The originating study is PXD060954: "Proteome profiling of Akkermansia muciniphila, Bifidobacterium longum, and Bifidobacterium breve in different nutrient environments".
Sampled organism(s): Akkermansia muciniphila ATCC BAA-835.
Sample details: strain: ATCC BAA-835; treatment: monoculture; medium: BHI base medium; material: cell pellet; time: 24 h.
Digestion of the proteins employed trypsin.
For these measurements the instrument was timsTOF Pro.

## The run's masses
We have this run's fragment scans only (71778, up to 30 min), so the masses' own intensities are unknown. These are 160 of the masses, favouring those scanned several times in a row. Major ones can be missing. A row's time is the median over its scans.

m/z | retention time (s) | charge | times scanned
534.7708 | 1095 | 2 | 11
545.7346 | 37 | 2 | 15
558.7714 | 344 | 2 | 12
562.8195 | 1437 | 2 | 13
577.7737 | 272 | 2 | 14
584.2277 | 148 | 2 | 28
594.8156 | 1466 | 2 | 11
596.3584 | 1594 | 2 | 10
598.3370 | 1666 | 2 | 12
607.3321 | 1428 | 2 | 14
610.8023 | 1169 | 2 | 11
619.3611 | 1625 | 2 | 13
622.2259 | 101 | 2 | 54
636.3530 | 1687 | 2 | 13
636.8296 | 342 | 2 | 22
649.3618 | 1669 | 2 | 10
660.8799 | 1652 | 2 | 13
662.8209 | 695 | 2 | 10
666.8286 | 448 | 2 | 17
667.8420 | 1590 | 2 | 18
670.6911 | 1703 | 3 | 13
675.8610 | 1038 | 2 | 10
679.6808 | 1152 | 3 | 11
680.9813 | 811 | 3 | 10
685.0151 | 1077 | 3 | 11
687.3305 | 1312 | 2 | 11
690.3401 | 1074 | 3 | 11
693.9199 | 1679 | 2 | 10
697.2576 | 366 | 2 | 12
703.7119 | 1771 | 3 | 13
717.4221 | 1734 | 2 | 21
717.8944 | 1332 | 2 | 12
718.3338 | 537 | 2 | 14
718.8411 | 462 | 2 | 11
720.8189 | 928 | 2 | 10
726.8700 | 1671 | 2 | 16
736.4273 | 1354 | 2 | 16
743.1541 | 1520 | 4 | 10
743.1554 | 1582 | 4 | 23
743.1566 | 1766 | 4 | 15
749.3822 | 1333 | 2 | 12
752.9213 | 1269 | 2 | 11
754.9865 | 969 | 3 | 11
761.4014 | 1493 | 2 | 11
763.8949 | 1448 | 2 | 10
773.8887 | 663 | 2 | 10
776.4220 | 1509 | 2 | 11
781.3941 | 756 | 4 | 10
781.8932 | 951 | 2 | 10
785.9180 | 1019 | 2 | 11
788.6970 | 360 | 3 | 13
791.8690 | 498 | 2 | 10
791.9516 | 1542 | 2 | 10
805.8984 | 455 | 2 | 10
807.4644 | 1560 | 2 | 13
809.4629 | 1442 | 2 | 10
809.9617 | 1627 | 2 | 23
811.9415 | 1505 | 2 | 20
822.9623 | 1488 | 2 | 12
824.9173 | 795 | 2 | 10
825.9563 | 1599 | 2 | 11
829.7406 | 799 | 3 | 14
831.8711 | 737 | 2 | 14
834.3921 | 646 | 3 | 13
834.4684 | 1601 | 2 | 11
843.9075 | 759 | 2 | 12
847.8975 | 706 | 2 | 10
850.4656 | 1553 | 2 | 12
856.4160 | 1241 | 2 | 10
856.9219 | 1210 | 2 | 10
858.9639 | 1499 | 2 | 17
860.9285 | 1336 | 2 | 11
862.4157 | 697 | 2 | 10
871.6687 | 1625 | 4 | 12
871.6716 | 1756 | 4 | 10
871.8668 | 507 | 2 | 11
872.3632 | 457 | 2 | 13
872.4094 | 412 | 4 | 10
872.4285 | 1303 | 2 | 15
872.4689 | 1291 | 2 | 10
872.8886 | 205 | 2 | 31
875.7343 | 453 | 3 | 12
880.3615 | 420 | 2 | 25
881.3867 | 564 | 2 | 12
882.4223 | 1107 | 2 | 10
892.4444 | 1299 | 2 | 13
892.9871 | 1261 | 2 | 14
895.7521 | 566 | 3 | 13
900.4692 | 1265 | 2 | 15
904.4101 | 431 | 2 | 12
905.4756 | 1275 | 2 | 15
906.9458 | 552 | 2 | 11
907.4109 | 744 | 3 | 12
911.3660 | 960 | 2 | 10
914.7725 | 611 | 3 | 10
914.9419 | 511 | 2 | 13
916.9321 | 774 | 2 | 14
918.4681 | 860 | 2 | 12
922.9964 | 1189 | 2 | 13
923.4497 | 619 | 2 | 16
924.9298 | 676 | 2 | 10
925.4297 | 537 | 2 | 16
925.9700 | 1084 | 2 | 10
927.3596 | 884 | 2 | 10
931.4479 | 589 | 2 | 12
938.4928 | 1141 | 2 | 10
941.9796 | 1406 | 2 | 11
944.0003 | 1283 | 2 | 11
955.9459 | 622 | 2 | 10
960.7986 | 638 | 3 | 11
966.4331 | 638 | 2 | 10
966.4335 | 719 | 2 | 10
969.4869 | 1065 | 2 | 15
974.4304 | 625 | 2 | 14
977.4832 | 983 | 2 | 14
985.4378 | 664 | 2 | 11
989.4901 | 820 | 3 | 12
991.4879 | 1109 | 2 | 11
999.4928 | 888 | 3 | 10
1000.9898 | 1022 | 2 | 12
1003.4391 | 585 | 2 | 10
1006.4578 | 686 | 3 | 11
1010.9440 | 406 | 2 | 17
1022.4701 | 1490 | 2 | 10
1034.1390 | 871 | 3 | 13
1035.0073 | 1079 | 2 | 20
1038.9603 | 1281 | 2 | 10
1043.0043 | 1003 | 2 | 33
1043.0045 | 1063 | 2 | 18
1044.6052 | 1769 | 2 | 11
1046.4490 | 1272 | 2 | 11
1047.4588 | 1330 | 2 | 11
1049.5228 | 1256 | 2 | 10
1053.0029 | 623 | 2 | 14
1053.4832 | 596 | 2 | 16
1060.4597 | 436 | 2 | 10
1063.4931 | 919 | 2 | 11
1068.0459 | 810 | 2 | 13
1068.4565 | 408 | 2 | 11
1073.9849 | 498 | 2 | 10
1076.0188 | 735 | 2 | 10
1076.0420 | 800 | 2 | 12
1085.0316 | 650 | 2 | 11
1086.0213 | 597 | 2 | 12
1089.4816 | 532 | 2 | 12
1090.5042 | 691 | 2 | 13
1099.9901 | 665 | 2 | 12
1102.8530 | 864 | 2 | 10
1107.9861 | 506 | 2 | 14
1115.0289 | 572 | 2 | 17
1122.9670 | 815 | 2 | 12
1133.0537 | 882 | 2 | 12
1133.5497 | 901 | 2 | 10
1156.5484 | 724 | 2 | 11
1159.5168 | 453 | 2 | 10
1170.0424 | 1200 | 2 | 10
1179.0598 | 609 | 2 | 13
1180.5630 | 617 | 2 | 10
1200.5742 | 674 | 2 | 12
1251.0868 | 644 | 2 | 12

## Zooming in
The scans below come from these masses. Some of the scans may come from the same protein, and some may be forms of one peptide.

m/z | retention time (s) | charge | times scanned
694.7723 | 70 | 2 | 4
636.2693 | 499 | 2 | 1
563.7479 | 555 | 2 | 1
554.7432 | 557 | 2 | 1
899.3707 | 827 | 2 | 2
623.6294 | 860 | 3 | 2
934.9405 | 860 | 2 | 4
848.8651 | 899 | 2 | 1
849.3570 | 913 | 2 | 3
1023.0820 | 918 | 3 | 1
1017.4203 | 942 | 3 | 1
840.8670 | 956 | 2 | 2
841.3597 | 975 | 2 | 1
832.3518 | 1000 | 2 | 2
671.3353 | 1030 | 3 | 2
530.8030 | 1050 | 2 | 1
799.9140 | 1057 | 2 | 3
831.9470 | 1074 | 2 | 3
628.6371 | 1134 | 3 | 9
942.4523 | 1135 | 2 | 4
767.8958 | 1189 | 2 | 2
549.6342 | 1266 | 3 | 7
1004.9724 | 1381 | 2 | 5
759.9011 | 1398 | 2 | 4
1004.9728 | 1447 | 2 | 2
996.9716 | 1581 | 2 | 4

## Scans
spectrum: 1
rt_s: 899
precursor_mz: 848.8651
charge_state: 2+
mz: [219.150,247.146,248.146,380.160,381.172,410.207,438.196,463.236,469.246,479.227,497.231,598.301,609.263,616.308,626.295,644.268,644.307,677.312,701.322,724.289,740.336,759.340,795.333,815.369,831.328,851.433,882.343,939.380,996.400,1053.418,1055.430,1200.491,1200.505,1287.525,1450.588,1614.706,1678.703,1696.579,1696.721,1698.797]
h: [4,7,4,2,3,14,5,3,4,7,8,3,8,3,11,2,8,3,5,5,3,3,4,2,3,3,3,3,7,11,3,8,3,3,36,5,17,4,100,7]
Explained peaks: {"p+": 1696.721, "y15+": 1450.588, "b3+": 410.207, "b5-H2O+": 626.295, "y12+": 1053.418, "b4+": 497.231, "b5+": 644.307, "y13+": 1200.491, "y6+": 609.263, "b4-H2O+": 479.227, "y11+": 996.400, "b2+": 247.146, "b6+": 701.322, "y7+": 724.289, "y4+": 438.196, "y8+": 795.333, "a2+": 219.150, "a4+": 469.246, "y14+": 1287.525, "y10+": 939.380, "a5+": 616.308, "b7-H2O+": 740.336, "b8+": 815.369, "y14++": 644.268}
Candidate: FVYSFGGGSADGNGSM(+15.99)K
Probability correct: 0.99
Lower-ranked matches: none in contention
Protein: Pyruvate, phosphate dikinase (Amuc_1974, B2UNS1)

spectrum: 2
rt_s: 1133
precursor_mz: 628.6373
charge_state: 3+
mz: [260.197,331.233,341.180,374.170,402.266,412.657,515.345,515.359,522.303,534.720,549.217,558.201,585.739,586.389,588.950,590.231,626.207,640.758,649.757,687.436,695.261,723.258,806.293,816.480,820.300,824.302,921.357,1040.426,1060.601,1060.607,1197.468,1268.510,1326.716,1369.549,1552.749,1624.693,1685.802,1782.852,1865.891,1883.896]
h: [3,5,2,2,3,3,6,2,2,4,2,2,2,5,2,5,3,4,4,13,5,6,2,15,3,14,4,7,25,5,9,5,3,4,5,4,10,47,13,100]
Explained peaks: {"p+": 1883.896, "y16+": 1782.852, "y10+": 1060.601, "y8+": 816.480, "b7+": 824.302, "y7+": 687.436, "y15+": 1685.802, "b10+": 1197.468, "int(PDEDHE)": 723.258, "y6+": 586.389, "b6+": 695.261, "b10-H2O++": 590.231, "y3+": 331.233, "y14-H2O+": 1552.749, "b15+": 1624.693, "b8+": 921.357, "b11-H2O++": 640.758, "b9++": 534.720, "b12+": 1369.549, "b11++": 649.757, "y2+": 260.197, "b7++": 412.657, "y12+": 1326.716, "y4+": 402.266, "y5+": 515.359, "b7-H2O+": 806.293, "int(EPF)": 374.170, "b5+": 558.201}
Candidate: TPDEDHEPFETAIAAIK
Probability correct: 0.99
Lower-ranked matches: none in contention
Protein: Pyruvate, phosphate dikinase (Amuc_1974, B2UNS1)

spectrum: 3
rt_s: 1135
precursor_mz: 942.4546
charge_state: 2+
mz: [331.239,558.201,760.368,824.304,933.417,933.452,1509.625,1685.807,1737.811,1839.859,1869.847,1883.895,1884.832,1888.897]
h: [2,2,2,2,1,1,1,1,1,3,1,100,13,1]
The same neutral mass as scan 2, at another charge and at about the same time. Recurring here: that scan's b5+, b7+, y3+ and y15+.
Explained peaks: {"y3+": 331.239, "b7+": 824.304, "b5+": 558.201, "y15+": 1685.807, "b16+": 1737.811, "p-H2O++": 933.452}
Candidate: TPDEDHEPFETAIAAIK
Probability correct: 0.90
Lower-ranked matches: none in contention
Protein: Pyruvate, phosphate dikinase (Amuc_1974, B2UNS1)

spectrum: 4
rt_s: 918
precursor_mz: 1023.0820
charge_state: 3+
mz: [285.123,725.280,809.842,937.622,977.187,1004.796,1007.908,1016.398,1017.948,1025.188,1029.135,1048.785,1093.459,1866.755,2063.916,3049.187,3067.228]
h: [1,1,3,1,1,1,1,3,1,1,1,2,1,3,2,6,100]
Explained peaks: {"p+": 3067.228, "b17+": 1866.755, "b3-H2O+": 285.123, "y7+": 725.280}
Candidate: STNSC(+57.02)AC(+57.02)SASTDKFVYSFGGGSADGN(+0.98)GSM(+15.99)K
Probability correct: 0.45
Lower-ranked matches: another sequence or form (0.55)
Protein: Pyruvate, phosphate dikinase (Amuc_1974, B2UNS1), if the peptide is right

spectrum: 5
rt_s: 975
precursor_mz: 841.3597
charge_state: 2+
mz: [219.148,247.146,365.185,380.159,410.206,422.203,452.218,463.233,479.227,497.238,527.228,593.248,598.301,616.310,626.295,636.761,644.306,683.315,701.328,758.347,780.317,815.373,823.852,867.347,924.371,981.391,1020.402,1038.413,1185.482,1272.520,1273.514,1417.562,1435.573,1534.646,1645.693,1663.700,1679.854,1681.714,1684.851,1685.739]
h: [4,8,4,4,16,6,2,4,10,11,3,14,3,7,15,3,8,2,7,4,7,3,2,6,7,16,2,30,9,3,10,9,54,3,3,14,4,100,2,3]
Against scan 1, the neutral mass is about 15.01 Da lighter. Shared peaks include that scan's b2+, b3+, b4+, b5+, b6+ and b8+. Moved by the same mass: scan 1's y8+ to 780.317, y10+ to 924.371, y11+ to 981.391, y12+ to 1038.413, y13+ to 1185.482.
Explained peaks: {"p+": 1681.714, "y15+": 1435.573, "y12+": 1038.413, "b3+": 410.206, "y11+": 981.391, "b5-H2O+": 626.295, "y13++": 593.248, "b4+": 497.238, "b4-H2O+": 479.227, "y13+": 1185.482, "y15-H2O+": 1417.562, "b2+": 247.146, "b5+": 644.306, "a5+": 616.310, "y8+": 780.317, "y10+": 924.371, "b6+": 701.328, "y9+": 867.347, "y4+": 422.203, "b7+": 758.347, "y3+": 365.185, "a2+": 219.148, "y14++": 636.761, "b8+": 815.373, "y16+": 1534.646, "y14+": 1272.520, "y12-H2O+": 1020.402, "b6-H2O+": 683.315}
Candidate: FVYSFGGGSADGN(+0.98)GSMK
Probability correct: 0.95
Lower-ranked matches: none in contention
Protein: Pyruvate, phosphate dikinase (Amuc_1974, B2UNS1)

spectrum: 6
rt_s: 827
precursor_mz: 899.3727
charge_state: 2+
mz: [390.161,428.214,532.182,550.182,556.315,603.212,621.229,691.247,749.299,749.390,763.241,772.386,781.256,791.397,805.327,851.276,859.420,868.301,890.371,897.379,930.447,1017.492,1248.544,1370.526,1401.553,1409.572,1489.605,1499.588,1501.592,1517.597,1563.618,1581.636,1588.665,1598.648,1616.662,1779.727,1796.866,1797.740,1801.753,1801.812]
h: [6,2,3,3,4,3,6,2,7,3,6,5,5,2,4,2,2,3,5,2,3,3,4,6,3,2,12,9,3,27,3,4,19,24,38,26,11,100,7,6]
Explained peaks: {"p+": 1797.740, "b15+": 1616.662, "b14+": 1517.597, "b15-H2O+": 1598.648, "a15+": 1588.665, "a14+": 1489.605, "b14-H2O+": 1499.588, "b6+": 621.229, "b13+": 1370.526, "b7-H2O+": 763.241, "b4+": 390.161, "p-H2O++": 890.371, "y6+": 772.386, "b7+": 781.256, "y11+": 1248.544, "y14++": 805.327, "y4+": 556.315, "y8+": 930.447, "b8+": 868.301, "b6-H2O+": 603.212, "y9+": 1017.492, "b5-H2O+": 532.182, "b8-NH3+": 851.276, "y3+": 428.214, "y7+": 859.420}
Candidate: STNSC(+57.02)AC(+57.02)SASTDKFVY
Probability correct: 0.99
Lower-ranked matches: none in contention
Protein: Pyruvate, phosphate dikinase (Amuc_1974, B2UNS1)

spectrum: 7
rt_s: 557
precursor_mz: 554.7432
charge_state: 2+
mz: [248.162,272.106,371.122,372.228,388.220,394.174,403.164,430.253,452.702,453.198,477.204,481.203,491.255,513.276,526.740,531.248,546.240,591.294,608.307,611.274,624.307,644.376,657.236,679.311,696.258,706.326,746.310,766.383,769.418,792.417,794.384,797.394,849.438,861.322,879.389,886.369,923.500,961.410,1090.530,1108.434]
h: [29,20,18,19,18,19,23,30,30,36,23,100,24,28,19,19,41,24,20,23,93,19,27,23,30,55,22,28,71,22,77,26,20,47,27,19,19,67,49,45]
Explained peaks: {"y9++": 481.203, "y9+": 961.410, "y6+": 706.326, "b8+": 861.322, "p-NH3++": 546.240, "y8++": 452.702, "y2+": 248.162, "y5+": 591.294, "b4+": 403.164, "b7+": 746.310, "y8-H2O+": 886.369, "int(GS(-18.01)ED)": 371.122}
Candidate: FGS(-18.01)EDVEDTK
Probability correct: 0.55
Lower-ranked matches: FGSE(-18.01)DVEDTK (0.30)
The peaks do not settle the modification site.
Protein: Pyruvate, phosphate dikinase (Amuc_1974, B2UNS1)

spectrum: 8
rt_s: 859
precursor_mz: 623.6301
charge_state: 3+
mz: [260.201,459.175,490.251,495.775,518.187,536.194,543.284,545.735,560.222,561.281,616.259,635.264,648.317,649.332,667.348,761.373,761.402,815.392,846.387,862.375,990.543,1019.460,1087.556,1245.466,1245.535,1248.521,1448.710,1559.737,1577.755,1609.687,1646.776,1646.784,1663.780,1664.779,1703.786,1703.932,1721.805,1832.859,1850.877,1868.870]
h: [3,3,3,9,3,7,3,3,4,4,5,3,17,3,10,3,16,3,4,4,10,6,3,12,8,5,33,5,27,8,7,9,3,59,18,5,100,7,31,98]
Explained peaks: {"y16+": 1721.805, "p+": 1868.870, "y15+": 1664.779, "y13+": 1448.710, "y14+": 1577.755, "y16-H2O+": 1703.786, "y6+": 648.317, "y7+": 761.402, "y9+": 990.543, "y12++": 667.348, "y9++": 495.775, "b15+": 1609.687, "y15-H2O+": 1646.776, "b5+": 536.194, "y14-H2O+": 1559.737, "y5+": 561.281, "y4+": 490.251, "y2+": 260.201, "y10-H2O+": 1087.556, "b5-H2O+": 518.187, "y5-H2O+": 543.284, "b6+": 635.264, "b10-H2O++": 545.735}
Candidate: FGSEDVEDTKLSADDLK
Probability correct: 0.99
Lower-ranked matches: none in contention
Protein: Pyruvate, phosphate dikinase (Amuc_1974, B2UNS1)

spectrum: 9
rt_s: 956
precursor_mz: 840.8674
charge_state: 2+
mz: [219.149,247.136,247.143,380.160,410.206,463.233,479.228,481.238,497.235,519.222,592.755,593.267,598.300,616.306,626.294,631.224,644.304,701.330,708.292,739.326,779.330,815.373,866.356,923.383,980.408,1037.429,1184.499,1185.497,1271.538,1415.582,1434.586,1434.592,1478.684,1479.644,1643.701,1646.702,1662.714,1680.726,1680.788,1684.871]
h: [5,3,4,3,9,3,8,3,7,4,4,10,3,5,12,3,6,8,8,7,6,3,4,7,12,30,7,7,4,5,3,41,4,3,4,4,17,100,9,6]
Relative to scan 5, this peptide measures about 0.98 Da lighter. The peaks in common include that scan's b2+, b3+, b4+, b5+, b6+ and b8+. Shifted by that mass: scan 5's y8+ to 779.330, y9+ to 866.356, y10+ to 923.383, y11+ to 980.408, y12+ to 1037.429.
Explained peaks: {"p+": 1680.726, "y15+": 1434.592, "y12+": 1037.429, "b5-H2O+": 626.294, "y11+": 980.408, "y6+": 593.267, "b3+": 410.206, "b4-H2O+": 479.228, "y7+": 708.292, "b6+": 701.330, "y13+ iso1": 1185.497, "y13+": 1184.499, "b4+": 497.235, "y10+": 923.383, "y8+": 779.330, "b5+": 644.304, "a2+": 219.149, "b2+": 247.143, "y9+": 866.356, "y14+": 1271.538, "y12++": 519.222, "y13++": 592.755, "b8+": 815.373}
Candidate: FVYSFGGGSADGNGSMK
Probability correct: 0.99
Lower-ranked matches: none in contention
Protein: Pyruvate, phosphate dikinase (Amuc_1974, B2UNS1)

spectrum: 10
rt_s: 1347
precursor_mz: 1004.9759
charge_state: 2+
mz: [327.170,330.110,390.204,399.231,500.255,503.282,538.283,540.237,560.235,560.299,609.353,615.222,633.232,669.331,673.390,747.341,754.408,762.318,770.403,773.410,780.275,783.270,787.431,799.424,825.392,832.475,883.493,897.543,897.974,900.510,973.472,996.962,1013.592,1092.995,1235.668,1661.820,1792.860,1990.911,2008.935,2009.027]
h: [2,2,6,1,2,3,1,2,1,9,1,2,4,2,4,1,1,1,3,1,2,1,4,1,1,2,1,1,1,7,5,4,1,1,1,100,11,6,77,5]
Explained peaks: {"y15+": 1661.820, "p+": 2008.935, "y16+": 1792.860, "y5+": 560.299, "y8+": 900.510, "y3+": 390.204, "b6+": 633.232, "y6+": 673.390, "y7+": 787.431, "y7-NH3+": 770.403, "y4+": 503.282, "b7+": 780.275, "b3-H2O+": 330.110, "b6-H2O+": 615.222, "y9+": 1013.592, "y8-NH3+": 883.493}
Candidate: ESMPGMM(+15.99)DTILNLGLNEK
Probability correct: 0.98
Lower-ranked matches: none in contention
Protein: Pyruvate, phosphate dikinase (Amuc_1974, B2UNS1)

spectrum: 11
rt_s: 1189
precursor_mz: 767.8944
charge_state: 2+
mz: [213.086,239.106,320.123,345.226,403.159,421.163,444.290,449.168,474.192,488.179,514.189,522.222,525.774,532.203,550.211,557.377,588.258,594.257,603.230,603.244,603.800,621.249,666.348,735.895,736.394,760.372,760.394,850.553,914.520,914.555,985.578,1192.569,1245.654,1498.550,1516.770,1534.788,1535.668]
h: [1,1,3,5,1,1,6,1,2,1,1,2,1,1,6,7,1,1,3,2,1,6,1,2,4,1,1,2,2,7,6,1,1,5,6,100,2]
Explained peaks: {"p+": 1534.788, "y5+": 557.377, "y8+": 914.555, "b5+": 550.211, "y4+": 444.290, "b6+": 621.249, "y9+": 985.578, "y3+": 345.226, "b3+": 320.123, "a5+": 522.222, "b6-H2O+": 603.244, "y8-CH4SO+": 850.553, "p-CH4SO++": 735.895, "b5-H2O+": 532.203, "b4-H2O+": 403.159, "int(TEAM(+15.99))": 449.168}
Candidate: FGDTEAM(+15.99)PLLVAVR
Probability correct: 0.90
Lower-ranked matches: none in contention
Protein: Pyruvate, phosphate dikinase (Amuc_1974, B2UNS1)

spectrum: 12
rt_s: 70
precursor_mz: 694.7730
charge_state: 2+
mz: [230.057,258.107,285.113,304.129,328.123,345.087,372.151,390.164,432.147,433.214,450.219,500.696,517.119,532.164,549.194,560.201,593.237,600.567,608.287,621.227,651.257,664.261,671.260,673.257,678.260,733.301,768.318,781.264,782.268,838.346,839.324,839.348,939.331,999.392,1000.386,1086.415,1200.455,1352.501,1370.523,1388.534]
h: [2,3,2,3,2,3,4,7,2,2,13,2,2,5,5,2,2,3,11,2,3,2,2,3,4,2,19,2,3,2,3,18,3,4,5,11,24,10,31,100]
Against scan 6, this peptide measures about 409.20 Da lighter. Shared peaks include that scan's b4+, b6+ and b7+. Moved by the same mass: scan 6's y7+ to 450.219 (y4+ here), y9+ to 608.287 (y6+ here), y11+ to 839.348 (y8+ here).
Explained peaks: {"p+": 1388.534, "y11+": 1200.455, "y7+": 768.318, "y8+": 839.348, "y4+": 450.219, "y10+": 1086.415, "y6+": 608.287, "b4+": 390.164, "b4-H2O+": 372.151, "y9+": 999.392, "y12++": 651.257, "b9+": 939.331, "b6+": 621.227, "a6+": 593.237, "b7+": 781.264}
Candidate: STNSC(+57.02)AC(+57.02)SASTDK
Probability correct: 0.99
Lower-ranked matches: none in contention
Protein: Pyruvate, phosphate dikinase (Amuc_1974, B2UNS1)

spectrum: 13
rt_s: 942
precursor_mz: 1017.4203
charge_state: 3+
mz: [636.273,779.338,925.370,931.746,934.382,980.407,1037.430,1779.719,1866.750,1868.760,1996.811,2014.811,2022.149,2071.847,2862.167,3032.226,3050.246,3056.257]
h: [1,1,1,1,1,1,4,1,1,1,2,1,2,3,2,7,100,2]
Relative to scan 9, the neutral mass is about 1369.52 Da heavier. Recurring here: that scan's y8+, y11+ and y12+. Shifted by that mass: that scan's b3+ to 1779.719 (b16+ here), b4+ to 1866.750 (b17+ here).
Explained peaks: {"p+": 3050.246, "y12+": 1037.430, "y28+": 2862.167, "b18-NH3+": 1996.811, "b16+": 1779.719, "y11+": 980.407, "b17+": 1866.750, "y8+": 779.338, "y14++": 636.273, "b17-NH3++": 925.370}
Candidate: STNSC(+57.02)AC(+57.02)SASTDKFVYSFGGGSADGNGSMK
Probability correct: 0.60
Lower-ranked matches: another sequence or form (0.40)
Protein: Pyruvate, phosphate dikinase (Amuc_1974, B2UNS1), if the peptide is right

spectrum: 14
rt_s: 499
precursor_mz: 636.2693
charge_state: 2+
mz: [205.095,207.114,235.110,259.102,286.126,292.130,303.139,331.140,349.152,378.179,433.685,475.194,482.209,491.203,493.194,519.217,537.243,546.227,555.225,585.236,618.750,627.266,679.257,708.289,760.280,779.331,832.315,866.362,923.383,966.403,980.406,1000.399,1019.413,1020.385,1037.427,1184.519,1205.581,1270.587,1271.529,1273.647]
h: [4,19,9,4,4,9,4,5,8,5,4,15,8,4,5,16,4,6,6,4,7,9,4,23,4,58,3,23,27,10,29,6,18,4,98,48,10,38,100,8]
Relative to scan 9, the neutral mass is about 409.20 Da lighter. Shared peaks include that scan's y7+, y8+, y9+, y10+, y11+, y12+ and y12++. Moved by the same mass: that scan's b5+ to 235.110 (b2+ here), b6+ to 292.130 (b3+ here).
Explained peaks: {"p+": 1271.529, "y12+": 1037.427, "y8+": 779.331, "y11+": 980.406, "y10+": 923.383, "y7+": 708.289, "y9+": 866.362, "a2+": 207.114, "y12-H2O+": 1019.413, "y12++": 519.217, "b6-H2O+": 475.194, "p-H2O++": 627.266, "b3+": 292.130, "b2+": 235.110, "b4+": 349.152, "b7-H2O+": 546.227, "b4-H2O+": 331.140, "y9++": 433.685, "int(FG)": 205.095, "int(NGS)": 259.102, "b10-H2O+": 832.315}
Candidate: SFGGGSADGNGSMK
Probability correct: 0.99
Lower-ranked matches: none in contention
Protein: Pyruvate, phosphate dikinase (Amuc_1974, B2UNS1)

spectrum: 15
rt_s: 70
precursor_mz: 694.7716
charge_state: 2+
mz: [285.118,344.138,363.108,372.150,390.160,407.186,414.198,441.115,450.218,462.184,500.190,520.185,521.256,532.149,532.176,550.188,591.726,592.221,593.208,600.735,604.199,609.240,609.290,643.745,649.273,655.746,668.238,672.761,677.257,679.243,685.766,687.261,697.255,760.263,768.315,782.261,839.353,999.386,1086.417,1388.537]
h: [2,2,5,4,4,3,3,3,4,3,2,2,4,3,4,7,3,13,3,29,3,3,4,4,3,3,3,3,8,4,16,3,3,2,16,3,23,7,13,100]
The same precursor as scan 12 and at about the same time. Recurring here: scan 12's b4+, y4+, y7+, y8+, y9+ and y10+.
Explained peaks: {"p+": 1388.537, "y11++": 600.735, "y8+": 839.353, "p-H2O++": 685.766, "y7+": 768.315, "y10+": 1086.417, "y11-NH3++": 592.221, "y9+": 999.386, "b5+": 550.188, "y5+": 521.256, "b4-H2O+": 372.150, "y4+": 450.218, "b4+": 390.160, "b5-H2O+": 532.176, "y11-H2O++": 591.726, "b6-NH3+": 604.199, "b3-H2O+": 285.118, "y9++": 500.190}
Candidate: STNSC(+57.02)AC(+57.02)SASTDK
Probability correct: 0.99
Lower-ranked matches: none in contention
Protein: Pyruvate, phosphate dikinase (Amuc_1974, B2UNS1)

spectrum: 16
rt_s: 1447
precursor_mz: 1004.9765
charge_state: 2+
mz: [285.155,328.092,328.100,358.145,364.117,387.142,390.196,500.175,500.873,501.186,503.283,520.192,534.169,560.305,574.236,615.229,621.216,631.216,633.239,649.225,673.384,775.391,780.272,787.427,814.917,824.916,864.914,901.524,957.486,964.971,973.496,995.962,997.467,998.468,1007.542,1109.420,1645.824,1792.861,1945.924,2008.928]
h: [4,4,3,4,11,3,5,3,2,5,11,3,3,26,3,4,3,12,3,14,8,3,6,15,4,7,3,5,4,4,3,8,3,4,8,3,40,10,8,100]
The same precursor as scan 10, but 2 min later. A modification may sit on another residue here, which would move the fragments between the two sites. Recurring here: scan 10's b7+, y3+, y4+, y5+, y6+, y7+ and y16+.
Explained peaks: {"p+": 2008.928, "y15+": 1645.824, "y5+": 560.305, "y7+": 787.427, "b6+": 649.225, "b6-H2O+": 631.216, "y4+": 503.283, "b3+": 364.117, "y16+": 1792.861, "y6+": 673.384, "p-H2O++": 995.962, "b7+": 780.272, "y3+": 390.196, "int(NLG)": 285.155, "y15-NH3++": 814.917, "b10+": 1109.420, "int(PGMMDT)": 633.239, "b5-H2O+": 500.175}
Candidate: ESM(+15.99)PGMMDTILNLGLNEK
Probability correct: 0.90
Lower-ranked matches: none in contention
Protein: Pyruvate, phosphate dikinase (Amuc_1974, B2UNS1)

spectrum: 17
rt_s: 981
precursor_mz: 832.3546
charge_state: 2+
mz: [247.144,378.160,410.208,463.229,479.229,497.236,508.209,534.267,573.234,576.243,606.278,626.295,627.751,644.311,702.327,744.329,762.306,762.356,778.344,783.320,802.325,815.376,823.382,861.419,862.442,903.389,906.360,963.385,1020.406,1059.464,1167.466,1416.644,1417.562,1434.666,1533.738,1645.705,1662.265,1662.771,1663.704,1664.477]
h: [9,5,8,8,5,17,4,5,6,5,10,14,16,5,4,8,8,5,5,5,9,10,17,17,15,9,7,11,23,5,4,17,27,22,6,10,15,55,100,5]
Compared with scan 9, this peptide measures about 17.03 Da lighter. Recurring here: that scan's b2+, b3+, b4+, b5+ and b8+. Moved by the same mass: scan 9's y6+ to 576.243, y8+ to 762.306, y10+ to 906.360, y11+ to 963.385, y12+ to 1020.406.
Explained peaks: {"p+": 1663.704, "y15+": 1417.562, "y12+": 1020.406, "b4+": 497.236, "y14++": 627.751, "b5-H2O+": 626.295, "y11+": 963.385, "b8+": 815.376, "b2+": 247.144, "y8+": 762.306, "b3+": 410.208, "y10+": 906.360, "b5+": 644.311, "y6+": 576.243, "b4-H2O+": 479.229, "y13+": 1167.466}
Candidate: FVYSFGGGSADGN(-17.03)GSMK
Probability correct: 0.70
Lower-ranked matches: another sequence or form (0.30)
Protein: Pyruvate, phosphate dikinase (Amuc_1974, B2UNS1), if the peptide is right

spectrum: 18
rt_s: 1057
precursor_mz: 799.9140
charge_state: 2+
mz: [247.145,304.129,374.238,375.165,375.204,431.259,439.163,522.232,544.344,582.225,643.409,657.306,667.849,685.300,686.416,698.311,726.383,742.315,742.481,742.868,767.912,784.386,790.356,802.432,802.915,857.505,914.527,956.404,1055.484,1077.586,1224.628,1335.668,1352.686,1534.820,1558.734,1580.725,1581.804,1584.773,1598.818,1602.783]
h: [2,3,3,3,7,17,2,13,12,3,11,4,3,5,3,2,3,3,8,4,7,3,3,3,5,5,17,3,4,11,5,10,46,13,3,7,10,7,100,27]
Explained peaks: {"p+": 1598.818, "y12+": 1352.686, "y9+": 914.527, "y4+": 431.259, "b4+": 522.232, "y5+": 544.344, "y6+": 643.409, "y10+": 1077.586, "y12-NH3+": 1335.668, "y7+": 742.481, "p-CH4SO++": 767.912, "b3+": 375.204, "b5+": 685.300, "y8+": 857.505, "y11+": 1224.628, "a5+": 657.306, "b9+": 1055.484, "b8+": 956.404, "b6+": 742.315, "y12-H2O++": 667.849, "y3+": 374.238, "y13++": 726.383, "int(QM(+15.99)Y)": 439.163, "b2+": 247.145}
Candidate: FVQM(+15.99)YGDVVLGVQK
Probability correct: 0.99
Lower-ranked matches: none in contention
Protein: Pyruvate, phosphate dikinase (Amuc_1974, B2UNS1)

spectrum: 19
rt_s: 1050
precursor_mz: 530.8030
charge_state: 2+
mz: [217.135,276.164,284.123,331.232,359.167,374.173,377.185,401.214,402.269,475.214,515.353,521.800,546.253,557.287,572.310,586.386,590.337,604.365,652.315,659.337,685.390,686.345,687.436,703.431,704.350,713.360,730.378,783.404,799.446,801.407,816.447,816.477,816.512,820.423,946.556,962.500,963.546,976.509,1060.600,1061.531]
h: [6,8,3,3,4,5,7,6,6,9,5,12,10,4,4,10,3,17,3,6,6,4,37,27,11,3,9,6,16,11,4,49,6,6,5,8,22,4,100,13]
Against scan 2, this peptide measures about 823.30 Da lighter. The peaks in common include that scan's y3+, y4+, y5+, y6+, y7+ and y8+. Moved by the same mass: that scan's b10+ to 374.173 (b3+ here), b12+ to 546.253 (b5+ here), b15+ to 801.407 (b8+ here).
Explained peaks: {"p+": 1060.600, "y8+": 816.477, "y7+": 687.436, "y9+": 963.546, "y8-NH3+": 799.446, "p-H2O++": 521.800, "b8+": 801.407, "y6+": 586.386, "b5+": 546.253, "b4+": 475.214, "b7+": 730.378, "b6+": 659.337, "a2+": 217.135, "b8-H2O+": 783.404, "y4+": 402.269, "y5+": 515.353, "b3+": 374.173, "y3+": 331.232}
Candidate: PFETAIAAIK
Probability correct: 0.99
Lower-ranked matches: none in contention
Protein: Pyruvate, phosphate dikinase (Amuc_1974, B2UNS1)

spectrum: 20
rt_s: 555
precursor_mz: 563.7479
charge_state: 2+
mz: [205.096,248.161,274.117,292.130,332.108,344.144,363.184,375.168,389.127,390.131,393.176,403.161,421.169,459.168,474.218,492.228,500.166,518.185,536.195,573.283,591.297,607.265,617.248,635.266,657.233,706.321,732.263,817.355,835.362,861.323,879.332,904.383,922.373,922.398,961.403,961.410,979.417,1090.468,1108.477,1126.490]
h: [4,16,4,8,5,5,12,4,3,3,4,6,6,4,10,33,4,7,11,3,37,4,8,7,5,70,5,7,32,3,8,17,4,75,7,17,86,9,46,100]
Relative to scan 8, the neutral mass is about 742.39 Da lighter. The peaks in common include scan 8's b5+ and b6+. Moved by the same mass: that scan's y9+ to 248.161 (y2+ here), y13+ to 706.321 (y6+ here), y14+ to 835.362 (y7+ here), y15+ to 922.398 (y8+ here), y16+ to 979.417 (y9+ here).
Explained peaks: {"p+": 1126.490, "y9+": 979.417, "y8+": 922.398, "y6+": 706.321, "y5+": 591.297, "y4+": 492.228, "y7+": 835.362, "y9-H2O+": 961.410, "y8-H2O+": 904.383, "y2+": 248.161, "y3+": 363.184, "b5+": 536.195, "y4-H2O+": 474.218, "b3+": 292.130, "b6-H2O+": 617.248, "b8+": 879.332, "b5-H2O+": 518.185, "y7-H2O+": 817.355, "b6+": 635.266, "b4-H2O+": 403.161, "b4+": 421.169, "int(EDV)": 344.144, "int(SED)": 332.108, "a4+": 393.176, "a6+": 607.265, "b2+": 205.096, "b3-H2O+": 274.117, "int(DVED)": 459.168, "y5-H2O+": 573.283, "b8-H2O+": 861.323, "int(GSED)": 389.127}
Candidate: FGSEDVEDTK
Probability correct: 0.99
Lower-ranked matches: none in contention
Protein: Pyruvate, phosphate dikinase (Amuc_1974, B2UNS1)

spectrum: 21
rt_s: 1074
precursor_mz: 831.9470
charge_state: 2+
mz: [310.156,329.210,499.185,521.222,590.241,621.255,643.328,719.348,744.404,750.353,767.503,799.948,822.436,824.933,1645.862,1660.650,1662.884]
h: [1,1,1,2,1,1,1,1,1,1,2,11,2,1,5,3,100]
Explained peaks: {"p+": 1662.884, "p-CH4SO++": 799.948, "y7+": 767.503}
Candidate: KFGDTEAM(+15.99)PLLVAVR
Probability correct: 0.60
Lower-ranked matches: another sequence or form (0.40)
Protein: Pyruvate, phosphate dikinase (Amuc_1974, B2UNS1), if the peptide is right

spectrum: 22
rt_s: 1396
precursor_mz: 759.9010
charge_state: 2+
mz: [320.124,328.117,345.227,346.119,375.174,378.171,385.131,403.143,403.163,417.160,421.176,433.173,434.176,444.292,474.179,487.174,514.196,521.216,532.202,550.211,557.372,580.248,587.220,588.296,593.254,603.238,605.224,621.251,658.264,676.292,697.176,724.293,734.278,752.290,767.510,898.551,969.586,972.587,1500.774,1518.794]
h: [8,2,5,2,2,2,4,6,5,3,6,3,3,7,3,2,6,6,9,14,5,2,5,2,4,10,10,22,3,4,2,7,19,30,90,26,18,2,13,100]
Relative to scan 11, this peptide measures about 15.99 Da lighter. The peaks in common include that scan's b3+, b5+, b6+, y3+, y4+ and y5+. Shifted by that mass: that scan's y8+ to 898.551, y9+ to 969.586.
Explained peaks: {"p+": 1518.794, "y7+": 767.510, "b7+": 752.290, "y8+": 898.551, "b6+": 621.251, "b7-H2O+": 734.278, "y9+": 969.586, "b5+": 550.211, "b6-H2O+": 603.238, "b5-H2O+": 532.202, "b3+": 320.124, "a7+": 724.293, "y4+": 444.292, "b4+": 421.176, "int(GDTE)": 403.143, "b4-H2O+": 403.163, "y5+": 557.372, "y3+": 345.227, "a6+": 593.254, "int(DTEA)": 417.160, "int(TEAM)": 433.173}
Candidate: FGDTEAMPLLVAVR
Probability correct: 0.99
Lower-ranked matches: none in contention
Protein: Pyruvate, phosphate dikinase (Amuc_1974, B2UNS1)

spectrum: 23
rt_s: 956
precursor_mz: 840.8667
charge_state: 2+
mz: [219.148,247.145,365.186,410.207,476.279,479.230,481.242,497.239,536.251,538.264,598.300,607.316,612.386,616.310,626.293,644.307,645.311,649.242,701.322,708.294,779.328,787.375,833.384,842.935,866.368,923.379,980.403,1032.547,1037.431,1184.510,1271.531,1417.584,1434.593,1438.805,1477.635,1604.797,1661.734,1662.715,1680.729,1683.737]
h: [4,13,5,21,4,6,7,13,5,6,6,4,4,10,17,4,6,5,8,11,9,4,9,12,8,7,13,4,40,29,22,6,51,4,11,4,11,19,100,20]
Same precursor as scan 9 and at about the same time. The peaks in common include that scan's y8+, y9+, y10+, y11+, y12+, y13+, y14+ and y15+.
Explained peaks: {"p+": 1680.729, "y15+": 1434.593, "y12+": 1037.431, "y13+": 1184.510, "y14+": 1271.531, "b3+": 410.207, "b5-H2O+": 626.293, "y11+": 980.403, "b4+": 497.239, "b2+": 247.145, "y7+": 708.294, "a5+": 616.310, "y8+": 779.328, "y9+": 866.368, "b6+": 701.322, "y10+": 923.379, "b4-H2O+": 479.230, "y15-NH3+": 1417.584, "y5+": 536.251, "y3+": 365.186, "b5+": 644.307, "a2+": 219.148}
Candidate: FVYSFGGGSADGNGSMK
Probability correct: 0.99
Lower-ranked matches: none in contention
Protein: Pyruvate, phosphate dikinase (Amuc_1974, B2UNS1)

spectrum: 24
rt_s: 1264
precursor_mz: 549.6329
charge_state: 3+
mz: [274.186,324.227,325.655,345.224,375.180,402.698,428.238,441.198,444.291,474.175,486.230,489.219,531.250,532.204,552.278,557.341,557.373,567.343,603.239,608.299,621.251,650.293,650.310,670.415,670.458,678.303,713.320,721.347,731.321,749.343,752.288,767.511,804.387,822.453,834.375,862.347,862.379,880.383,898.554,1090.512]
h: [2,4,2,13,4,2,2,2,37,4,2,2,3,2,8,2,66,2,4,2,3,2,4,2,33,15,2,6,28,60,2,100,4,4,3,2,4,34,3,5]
Relative to scan 22, the neutral mass is about 128.09 Da heavier. Recurring here: that scan's y3+, y4+, y5+, y7+ and y8+. Shifted by that mass: that scan's b5+ to 678.303 (b6+ here), b6+ to 749.343 (b7+ here), b7+ to 880.383 (b8+ here).
Explained peaks: {"y7+": 767.511, "y5+": 557.373, "b7+": 749.343, "y4+": 444.291, "b8+": 880.383, "y6+": 670.458, "b6+": 678.303, "y3+": 345.224, "a7+": 721.347, "b10+": 1090.512, "a6+": 650.310, "int(PLL)": 324.227, "b8-H2O+": 862.379, "b7++": 375.180, "y8+": 898.554, "b5-H2O+": 531.250, "y2+": 274.186, "b9++": 489.219}
Candidate: KFGDTEAMPLLVAVR
Probability correct: 0.99
Lower-ranked matches: none in contention
Protein: Pyruvate, phosphate dikinase (Amuc_1974, B2UNS1)

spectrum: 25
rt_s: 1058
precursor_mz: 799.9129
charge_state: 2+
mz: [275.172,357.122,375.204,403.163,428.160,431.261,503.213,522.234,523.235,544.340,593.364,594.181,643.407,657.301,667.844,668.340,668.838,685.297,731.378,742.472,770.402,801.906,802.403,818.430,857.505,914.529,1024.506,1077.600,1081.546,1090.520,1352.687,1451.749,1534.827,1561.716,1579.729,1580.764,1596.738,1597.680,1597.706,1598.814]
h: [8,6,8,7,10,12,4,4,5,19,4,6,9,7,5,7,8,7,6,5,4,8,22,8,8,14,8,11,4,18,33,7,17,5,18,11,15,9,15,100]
The same precursor as scan 18 and at about the same time. Shared peaks include scan 18's y4+, y5+, y6+, y7+, y8+, y9+, y10+ and y12+.
Explained peaks: {"p+": 1598.814, "y12+": 1352.687, "y5+": 544.340, "y9+": 914.529, "y4+": 431.261, "y10+": 1077.600, "y6+": 643.407, "y2+": 275.172, "y8+": 857.505, "y12-NH3++ iso1": 668.838, "b3+": 375.204, "y12-NH3++": 668.340, "b5+": 685.297, "y13+": 1451.749, "a5+": 657.301, "y7+": 742.472, "y12-H2O++": 667.844, "b4+": 522.234}
Candidate: FVQM(+15.99)YGDVVLGVQK
Probability correct: 0.99
Lower-ranked matches: none in contention
Protein: Pyruvate, phosphate dikinase (Amuc_1974, B2UNS1)

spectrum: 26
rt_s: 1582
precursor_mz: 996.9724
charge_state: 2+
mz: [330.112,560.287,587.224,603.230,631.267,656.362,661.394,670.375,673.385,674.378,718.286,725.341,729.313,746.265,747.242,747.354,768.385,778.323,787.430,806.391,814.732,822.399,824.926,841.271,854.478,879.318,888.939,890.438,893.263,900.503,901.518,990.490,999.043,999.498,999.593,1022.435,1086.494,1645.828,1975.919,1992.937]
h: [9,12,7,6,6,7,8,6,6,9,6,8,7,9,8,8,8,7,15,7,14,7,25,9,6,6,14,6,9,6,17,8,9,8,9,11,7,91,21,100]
Against scan 10, the neutral mass is about 16.01 Da lighter. The peaks in common include that scan's y6+, y7+ and y8+. Shifted by that mass: that scan's y15+ to 1645.828.
Explained peaks: {"p+": 1992.937, "y15+": 1645.828, "y7+": 787.430, "y16++": 888.939, "b3-H2O+": 330.112, "b7-H2O+": 746.265, "y6-NH3+": 656.362, "y8+": 900.503, "b8+": 879.318, "y6+": 673.385}
Candidate: ESMPGMMDTILNLGLNEK
Probability correct: 0.90
Lower-ranked matches: none in contention
Protein: Pyruvate, phosphate dikinase (Amuc_1974, B2UNS1)

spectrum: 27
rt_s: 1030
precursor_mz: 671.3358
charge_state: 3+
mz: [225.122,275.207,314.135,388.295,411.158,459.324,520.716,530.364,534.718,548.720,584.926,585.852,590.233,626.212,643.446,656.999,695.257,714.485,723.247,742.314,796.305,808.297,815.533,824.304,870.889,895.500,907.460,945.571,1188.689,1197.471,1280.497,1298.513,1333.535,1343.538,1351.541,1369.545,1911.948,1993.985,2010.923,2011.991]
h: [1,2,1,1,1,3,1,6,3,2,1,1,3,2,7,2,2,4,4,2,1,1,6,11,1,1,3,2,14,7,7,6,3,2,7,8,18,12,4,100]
Against scan 2, the neutral mass is about 128.10 Da heavier. Shared peaks include scan 2's b6+, b7+, b9++, b10+ and b12+. Shifted by that mass: scan 2's y2+ to 388.295 (y3+ here), y3+ to 459.324 (y4+ here), y4+ to 530.364 (y5+ here), y5+ to 643.446 (y6+ here), y6+ to 714.485 (y7+ here).
Explained peaks: {"p+": 2011.991, "y11+": 1188.689, "b7+": 824.304, "b12+": 1369.545, "b12-H2O+": 1351.541, "y6+": 643.446, "b10+": 1197.471, "b11-H2O+": 1280.497, "b11+": 1298.513, "y5+": 530.364, "y8+": 815.533, "y7+": 714.485, "y4+": 459.324, "b9++": 534.718, "y16++": 907.460, "b10-H2O++": 590.233, "b6+": 695.257, "y2+": 275.207, "y11-H2O++": 585.852, "a7+": 796.305, "b3+": 314.135, "y3+": 388.295}
Candidate: TPDEDHEPFETAIAAIKK
Probability correct: 0.99
Lower-ranked matches: none in contention
Protein: Pyruvate, phosphate dikinase (Amuc_1974, B2UNS1)

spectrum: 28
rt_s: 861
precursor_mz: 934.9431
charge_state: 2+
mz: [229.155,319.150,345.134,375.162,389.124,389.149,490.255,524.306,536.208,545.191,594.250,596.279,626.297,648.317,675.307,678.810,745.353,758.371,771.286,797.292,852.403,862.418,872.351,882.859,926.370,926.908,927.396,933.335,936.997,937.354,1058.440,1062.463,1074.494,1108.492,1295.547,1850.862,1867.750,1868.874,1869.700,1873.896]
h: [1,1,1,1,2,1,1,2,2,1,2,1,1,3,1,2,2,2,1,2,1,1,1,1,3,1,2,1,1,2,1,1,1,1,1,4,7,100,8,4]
Same neutral mass as scan 8, in a different charge state and at about the same time. The peaks in common include scan 8's b5+, y4+ and y6+.
Explained peaks: {"p+": 1868.874, "y6+": 648.317, "b5+": 536.208, "y4+": 490.255, "b10+": 1108.492, "y16-H2O++": 852.403}
Candidate: FGSEDVEDTKLSADDLK
Probability correct: 0.90
Lower-ranked matches: none in contention
Protein: Pyruvate, phosphate dikinase (Amuc_1974, B2UNS1)

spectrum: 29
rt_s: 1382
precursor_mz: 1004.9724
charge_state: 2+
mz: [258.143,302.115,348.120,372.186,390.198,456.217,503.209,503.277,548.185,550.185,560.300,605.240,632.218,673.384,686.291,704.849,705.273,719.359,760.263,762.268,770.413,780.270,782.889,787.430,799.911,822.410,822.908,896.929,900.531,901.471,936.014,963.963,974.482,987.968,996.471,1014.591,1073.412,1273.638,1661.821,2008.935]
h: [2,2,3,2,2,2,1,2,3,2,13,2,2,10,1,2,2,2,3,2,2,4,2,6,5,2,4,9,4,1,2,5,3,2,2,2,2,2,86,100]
Explained peaks: {"p+": 2008.935, "y15+": 1661.821, "y5+": 560.300, "y6+": 673.384, "y16++": 896.929, "y7+": 787.430, "y15-NH3++": 822.908, "b7+": 780.270, "b3+": 348.120, "int(PGMM(+15.99)D)": 548.185, "y15-H2O++": 822.410, "b7-H2O+": 762.268, "y7-NH3+": 770.413, "p-NH3++": 996.471, "y3+": 390.198, "y3-H2O+": 372.186, "y4+": 503.277, "y14++": 782.889, "y2-H2O+": 258.143}
Candidate: ESMPGMM(+15.99)DTILNLGLNEK
Probability correct: 0.50
Lower-ranked matches: ESMPGM(+15.99)MDTILNLGLNEK (0.50)
The peaks do not settle the modification site.
Protein: Pyruvate, phosphate dikinase (Amuc_1974, B2UNS1)

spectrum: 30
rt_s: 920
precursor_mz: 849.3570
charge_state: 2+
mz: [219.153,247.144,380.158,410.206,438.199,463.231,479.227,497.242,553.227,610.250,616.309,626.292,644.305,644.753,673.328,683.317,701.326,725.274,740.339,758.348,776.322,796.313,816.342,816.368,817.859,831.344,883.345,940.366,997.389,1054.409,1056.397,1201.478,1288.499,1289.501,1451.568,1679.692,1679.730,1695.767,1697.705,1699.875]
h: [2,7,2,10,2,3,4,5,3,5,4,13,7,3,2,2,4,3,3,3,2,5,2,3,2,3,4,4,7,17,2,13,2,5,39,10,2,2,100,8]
Against scan 1, this peptide measures about 0.98 Da heavier. Recurring here: that scan's b2+, b3+, b4+, b5+, b6+ and y4+. Shifted by that mass: scan 1's y6+ to 610.250, y7+ to 725.274, y8+ to 796.313, y10+ to 940.366, y11+ to 997.389.
Explained peaks: {"p+": 1697.705, "y15+": 1451.568, "y12+": 1054.409, "y13+": 1201.478, "b5-H2O+": 626.292, "b3+": 410.206, "b2+": 247.144, "b5+": 644.305, "y11+": 997.389, "b4+": 497.242, "y8+": 796.313, "y6+": 610.250, "b6+": 701.326, "y9+": 883.345, "b4-H2O+": 479.227, "a5+": 616.309, "y10+": 940.366, "y14++": 644.753, "b7+": 758.348, "y7+": 725.274, "b7-H2O+": 740.339, "y5+": 553.227, "y14+": 1288.499, "b6-H2O+": 683.317, "y4+": 438.199, "a6+": 673.328}
Candidate: FVYSFGGGSADGN(+0.98)GSM(+15.99)K
Probability correct: 0.99
Lower-ranked matches: none in contention
Protein: Pyruvate, phosphate dikinase (Amuc_1974, B2UNS1)

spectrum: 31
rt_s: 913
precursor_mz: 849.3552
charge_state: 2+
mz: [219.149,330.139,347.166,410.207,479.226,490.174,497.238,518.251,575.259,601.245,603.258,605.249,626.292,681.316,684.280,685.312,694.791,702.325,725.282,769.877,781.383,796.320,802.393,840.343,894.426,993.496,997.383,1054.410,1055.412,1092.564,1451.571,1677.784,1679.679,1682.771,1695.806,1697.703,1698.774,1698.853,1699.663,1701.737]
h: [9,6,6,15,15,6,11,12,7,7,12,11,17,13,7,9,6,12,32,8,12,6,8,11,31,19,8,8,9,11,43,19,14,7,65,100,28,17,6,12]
Same precursor as scan 30 and at about the same time. Shared peaks include that scan's b3+, b4+, y7+, y8+, y11+, y12+ and y15+.
Explained peaks: {"p+": 1697.703, "y15+": 1451.571, "y7+": 725.282, "b5-H2O+": 626.292, "b4-H2O+": 479.226, "b3+": 410.207, "p-H2O++": 840.343, "b4+": 497.238, "a2+": 219.149, "y12+ iso1": 1055.412, "y12+": 1054.410, "y11+": 997.383, "y13++": 601.245, "y8+": 796.320}
Candidate: FVYSFGGGSADGN(+0.98)GSM(+15.99)K
Probability correct: 0.75
Lower-ranked matches: another sequence or form (0.25)
Protein: Pyruvate, phosphate dikinase (Amuc_1974, B2UNS1), if the peptide is right

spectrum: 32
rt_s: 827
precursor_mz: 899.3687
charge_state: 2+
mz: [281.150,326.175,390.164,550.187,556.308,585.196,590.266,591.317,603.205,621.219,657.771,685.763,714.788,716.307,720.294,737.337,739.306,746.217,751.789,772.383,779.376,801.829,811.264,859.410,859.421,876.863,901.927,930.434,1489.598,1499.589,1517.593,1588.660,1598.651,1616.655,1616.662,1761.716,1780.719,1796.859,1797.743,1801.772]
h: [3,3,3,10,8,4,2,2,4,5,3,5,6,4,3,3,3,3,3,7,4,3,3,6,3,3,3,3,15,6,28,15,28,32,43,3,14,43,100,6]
Same precursor as scan 6 and at about the same time. Shared peaks include scan 6's b4+, b6+, b14+, b15+, y4+, y6+, y7+ and y8+.
Explained peaks: {"p+": 1797.743, "b15+": 1616.662, "b15-H2O+": 1598.651, "b14+": 1517.593, "a15+": 1588.660, "a14+": 1489.598, "b5+": 550.187, "y4+": 556.308, "y6+": 772.383, "b14-H2O+": 1499.589, "b13++": 685.763, "b6+": 621.219, "b6-H2O+": 603.205, "y8+": 930.434, "y2+": 281.150, "b4+": 390.164, "y7+": 859.421, "y13-H2O++": 739.306}
Candidate: STNSC(+57.02)AC(+57.02)SASTDKFVY
Probability correct: 0.99
Lower-ranked matches: none in contention
Protein: Pyruvate, phosphate dikinase (Amuc_1974, B2UNS1)

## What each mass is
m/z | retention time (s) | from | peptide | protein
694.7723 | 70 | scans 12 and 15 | STNSC(+57.02)AC(+57.02)SASTDK | Pyruvate, phosphate dikinase (B2UNS1)
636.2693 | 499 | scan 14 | SFGGGSADGNGSMK | Pyruvate, phosphate dikinase (B2UNS1)
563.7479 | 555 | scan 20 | FGSEDVEDTK | Pyruvate, phosphate dikinase (B2UNS1)
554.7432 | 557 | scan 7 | FGS(-18.01)EDVEDTK (site uncertain) | Pyruvate, phosphate dikinase (B2UNS1)
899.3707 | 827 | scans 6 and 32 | STNSC(+57.02)AC(+57.02)SASTDKFVY | Pyruvate, phosphate dikinase (B2UNS1)
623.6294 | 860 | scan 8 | FGSEDVEDTKLSADDLK | Pyruvate, phosphate dikinase (B2UNS1)
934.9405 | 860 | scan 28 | FGSEDVEDTKLSADDLK | Pyruvate, phosphate dikinase (B2UNS1)
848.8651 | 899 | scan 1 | FVYSFGGGSADGNGSM(+15.99)K | Pyruvate, phosphate dikinase (B2UNS1)
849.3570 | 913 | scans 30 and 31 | FVYSFGGGSADGN(+0.98)GSM(+15.99)K | Pyruvate, phosphate dikinase (B2UNS1)
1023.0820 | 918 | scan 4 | STNSC(+57.02)AC(+57.02)SASTDKFVYSFGGGSADGN(+0.98)GSM(+15.99)K (only a guess) | Pyruvate, phosphate dikinase (B2UNS1), if the peptide is right
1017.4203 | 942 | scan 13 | STNSC(+57.02)AC(+57.02)SASTDKFVYSFGGGSADGNGSMK (uncertain) | Pyruvate, phosphate dikinase (B2UNS1), if the peptide is right
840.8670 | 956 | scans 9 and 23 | FVYSFGGGSADGNGSMK | Pyruvate, phosphate dikinase (B2UNS1)
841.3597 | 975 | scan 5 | FVYSFGGGSADGN(+0.98)GSMK | Pyruvate, phosphate dikinase (B2UNS1)
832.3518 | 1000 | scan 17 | FVYSFGGGSADGN(-17.03)GSMK (uncertain) | Pyruvate, phosphate dikinase (B2UNS1), if the peptide is right
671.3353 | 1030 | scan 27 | TPDEDHEPFETAIAAIKK | Pyruvate, phosphate dikinase (B2UNS1)
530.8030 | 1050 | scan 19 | PFETAIAAIK | Pyruvate, phosphate dikinase (B2UNS1)
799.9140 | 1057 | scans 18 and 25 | FVQM(+15.99)YGDVVLGVQK | Pyruvate, phosphate dikinase (B2UNS1)
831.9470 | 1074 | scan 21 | KFGDTEAM(+15.99)PLLVAVR (uncertain) | Pyruvate, phosphate dikinase (B2UNS1), if the peptide is right
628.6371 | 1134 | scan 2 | TPDEDHEPFETAIAAIK | Pyruvate, phosphate dikinase (B2UNS1)
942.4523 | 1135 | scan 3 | TPDEDHEPFETAIAAIK | Pyruvate, phosphate dikinase (B2UNS1)
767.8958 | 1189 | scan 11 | FGDTEAM(+15.99)PLLVAVR | Pyruvate, phosphate dikinase (B2UNS1)
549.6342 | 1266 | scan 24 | KFGDTEAMPLLVAVR | Pyruvate, phosphate dikinase (B2UNS1)
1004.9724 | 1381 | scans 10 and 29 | ESMPGMM(+15.99)DTILNLGLNEK | Pyruvate, phosphate dikinase (B2UNS1)
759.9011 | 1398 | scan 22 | FGDTEAMPLLVAVR | Pyruvate, phosphate dikinase (B2UNS1)
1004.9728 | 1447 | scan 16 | ESM(+15.99)PGMMDTILNLGLNEK | Pyruvate, phosphate dikinase (B2UNS1)
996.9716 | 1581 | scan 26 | ESMPGMMDTILNLGLNEK | Pyruvate, phosphate dikinase (B2UNS1)

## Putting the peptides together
- Scans 1, 2, 3, 5, 6, 7, 8, 9, 10, 11, 12, 14, 15, 16, 18, 19, 20, 22, 23, 24, 25, 26, 27, 28, 29, 30 and 32: 13 peptides of Pyruvate, phosphate dikinase (Amuc_1974, B2UNS1). These scans cover residues 2-31, 94-108, 113-130, 152-183 and 186-202 of its 914 residues. Scans 4, 13, 17, 21 and 31 may belong here too.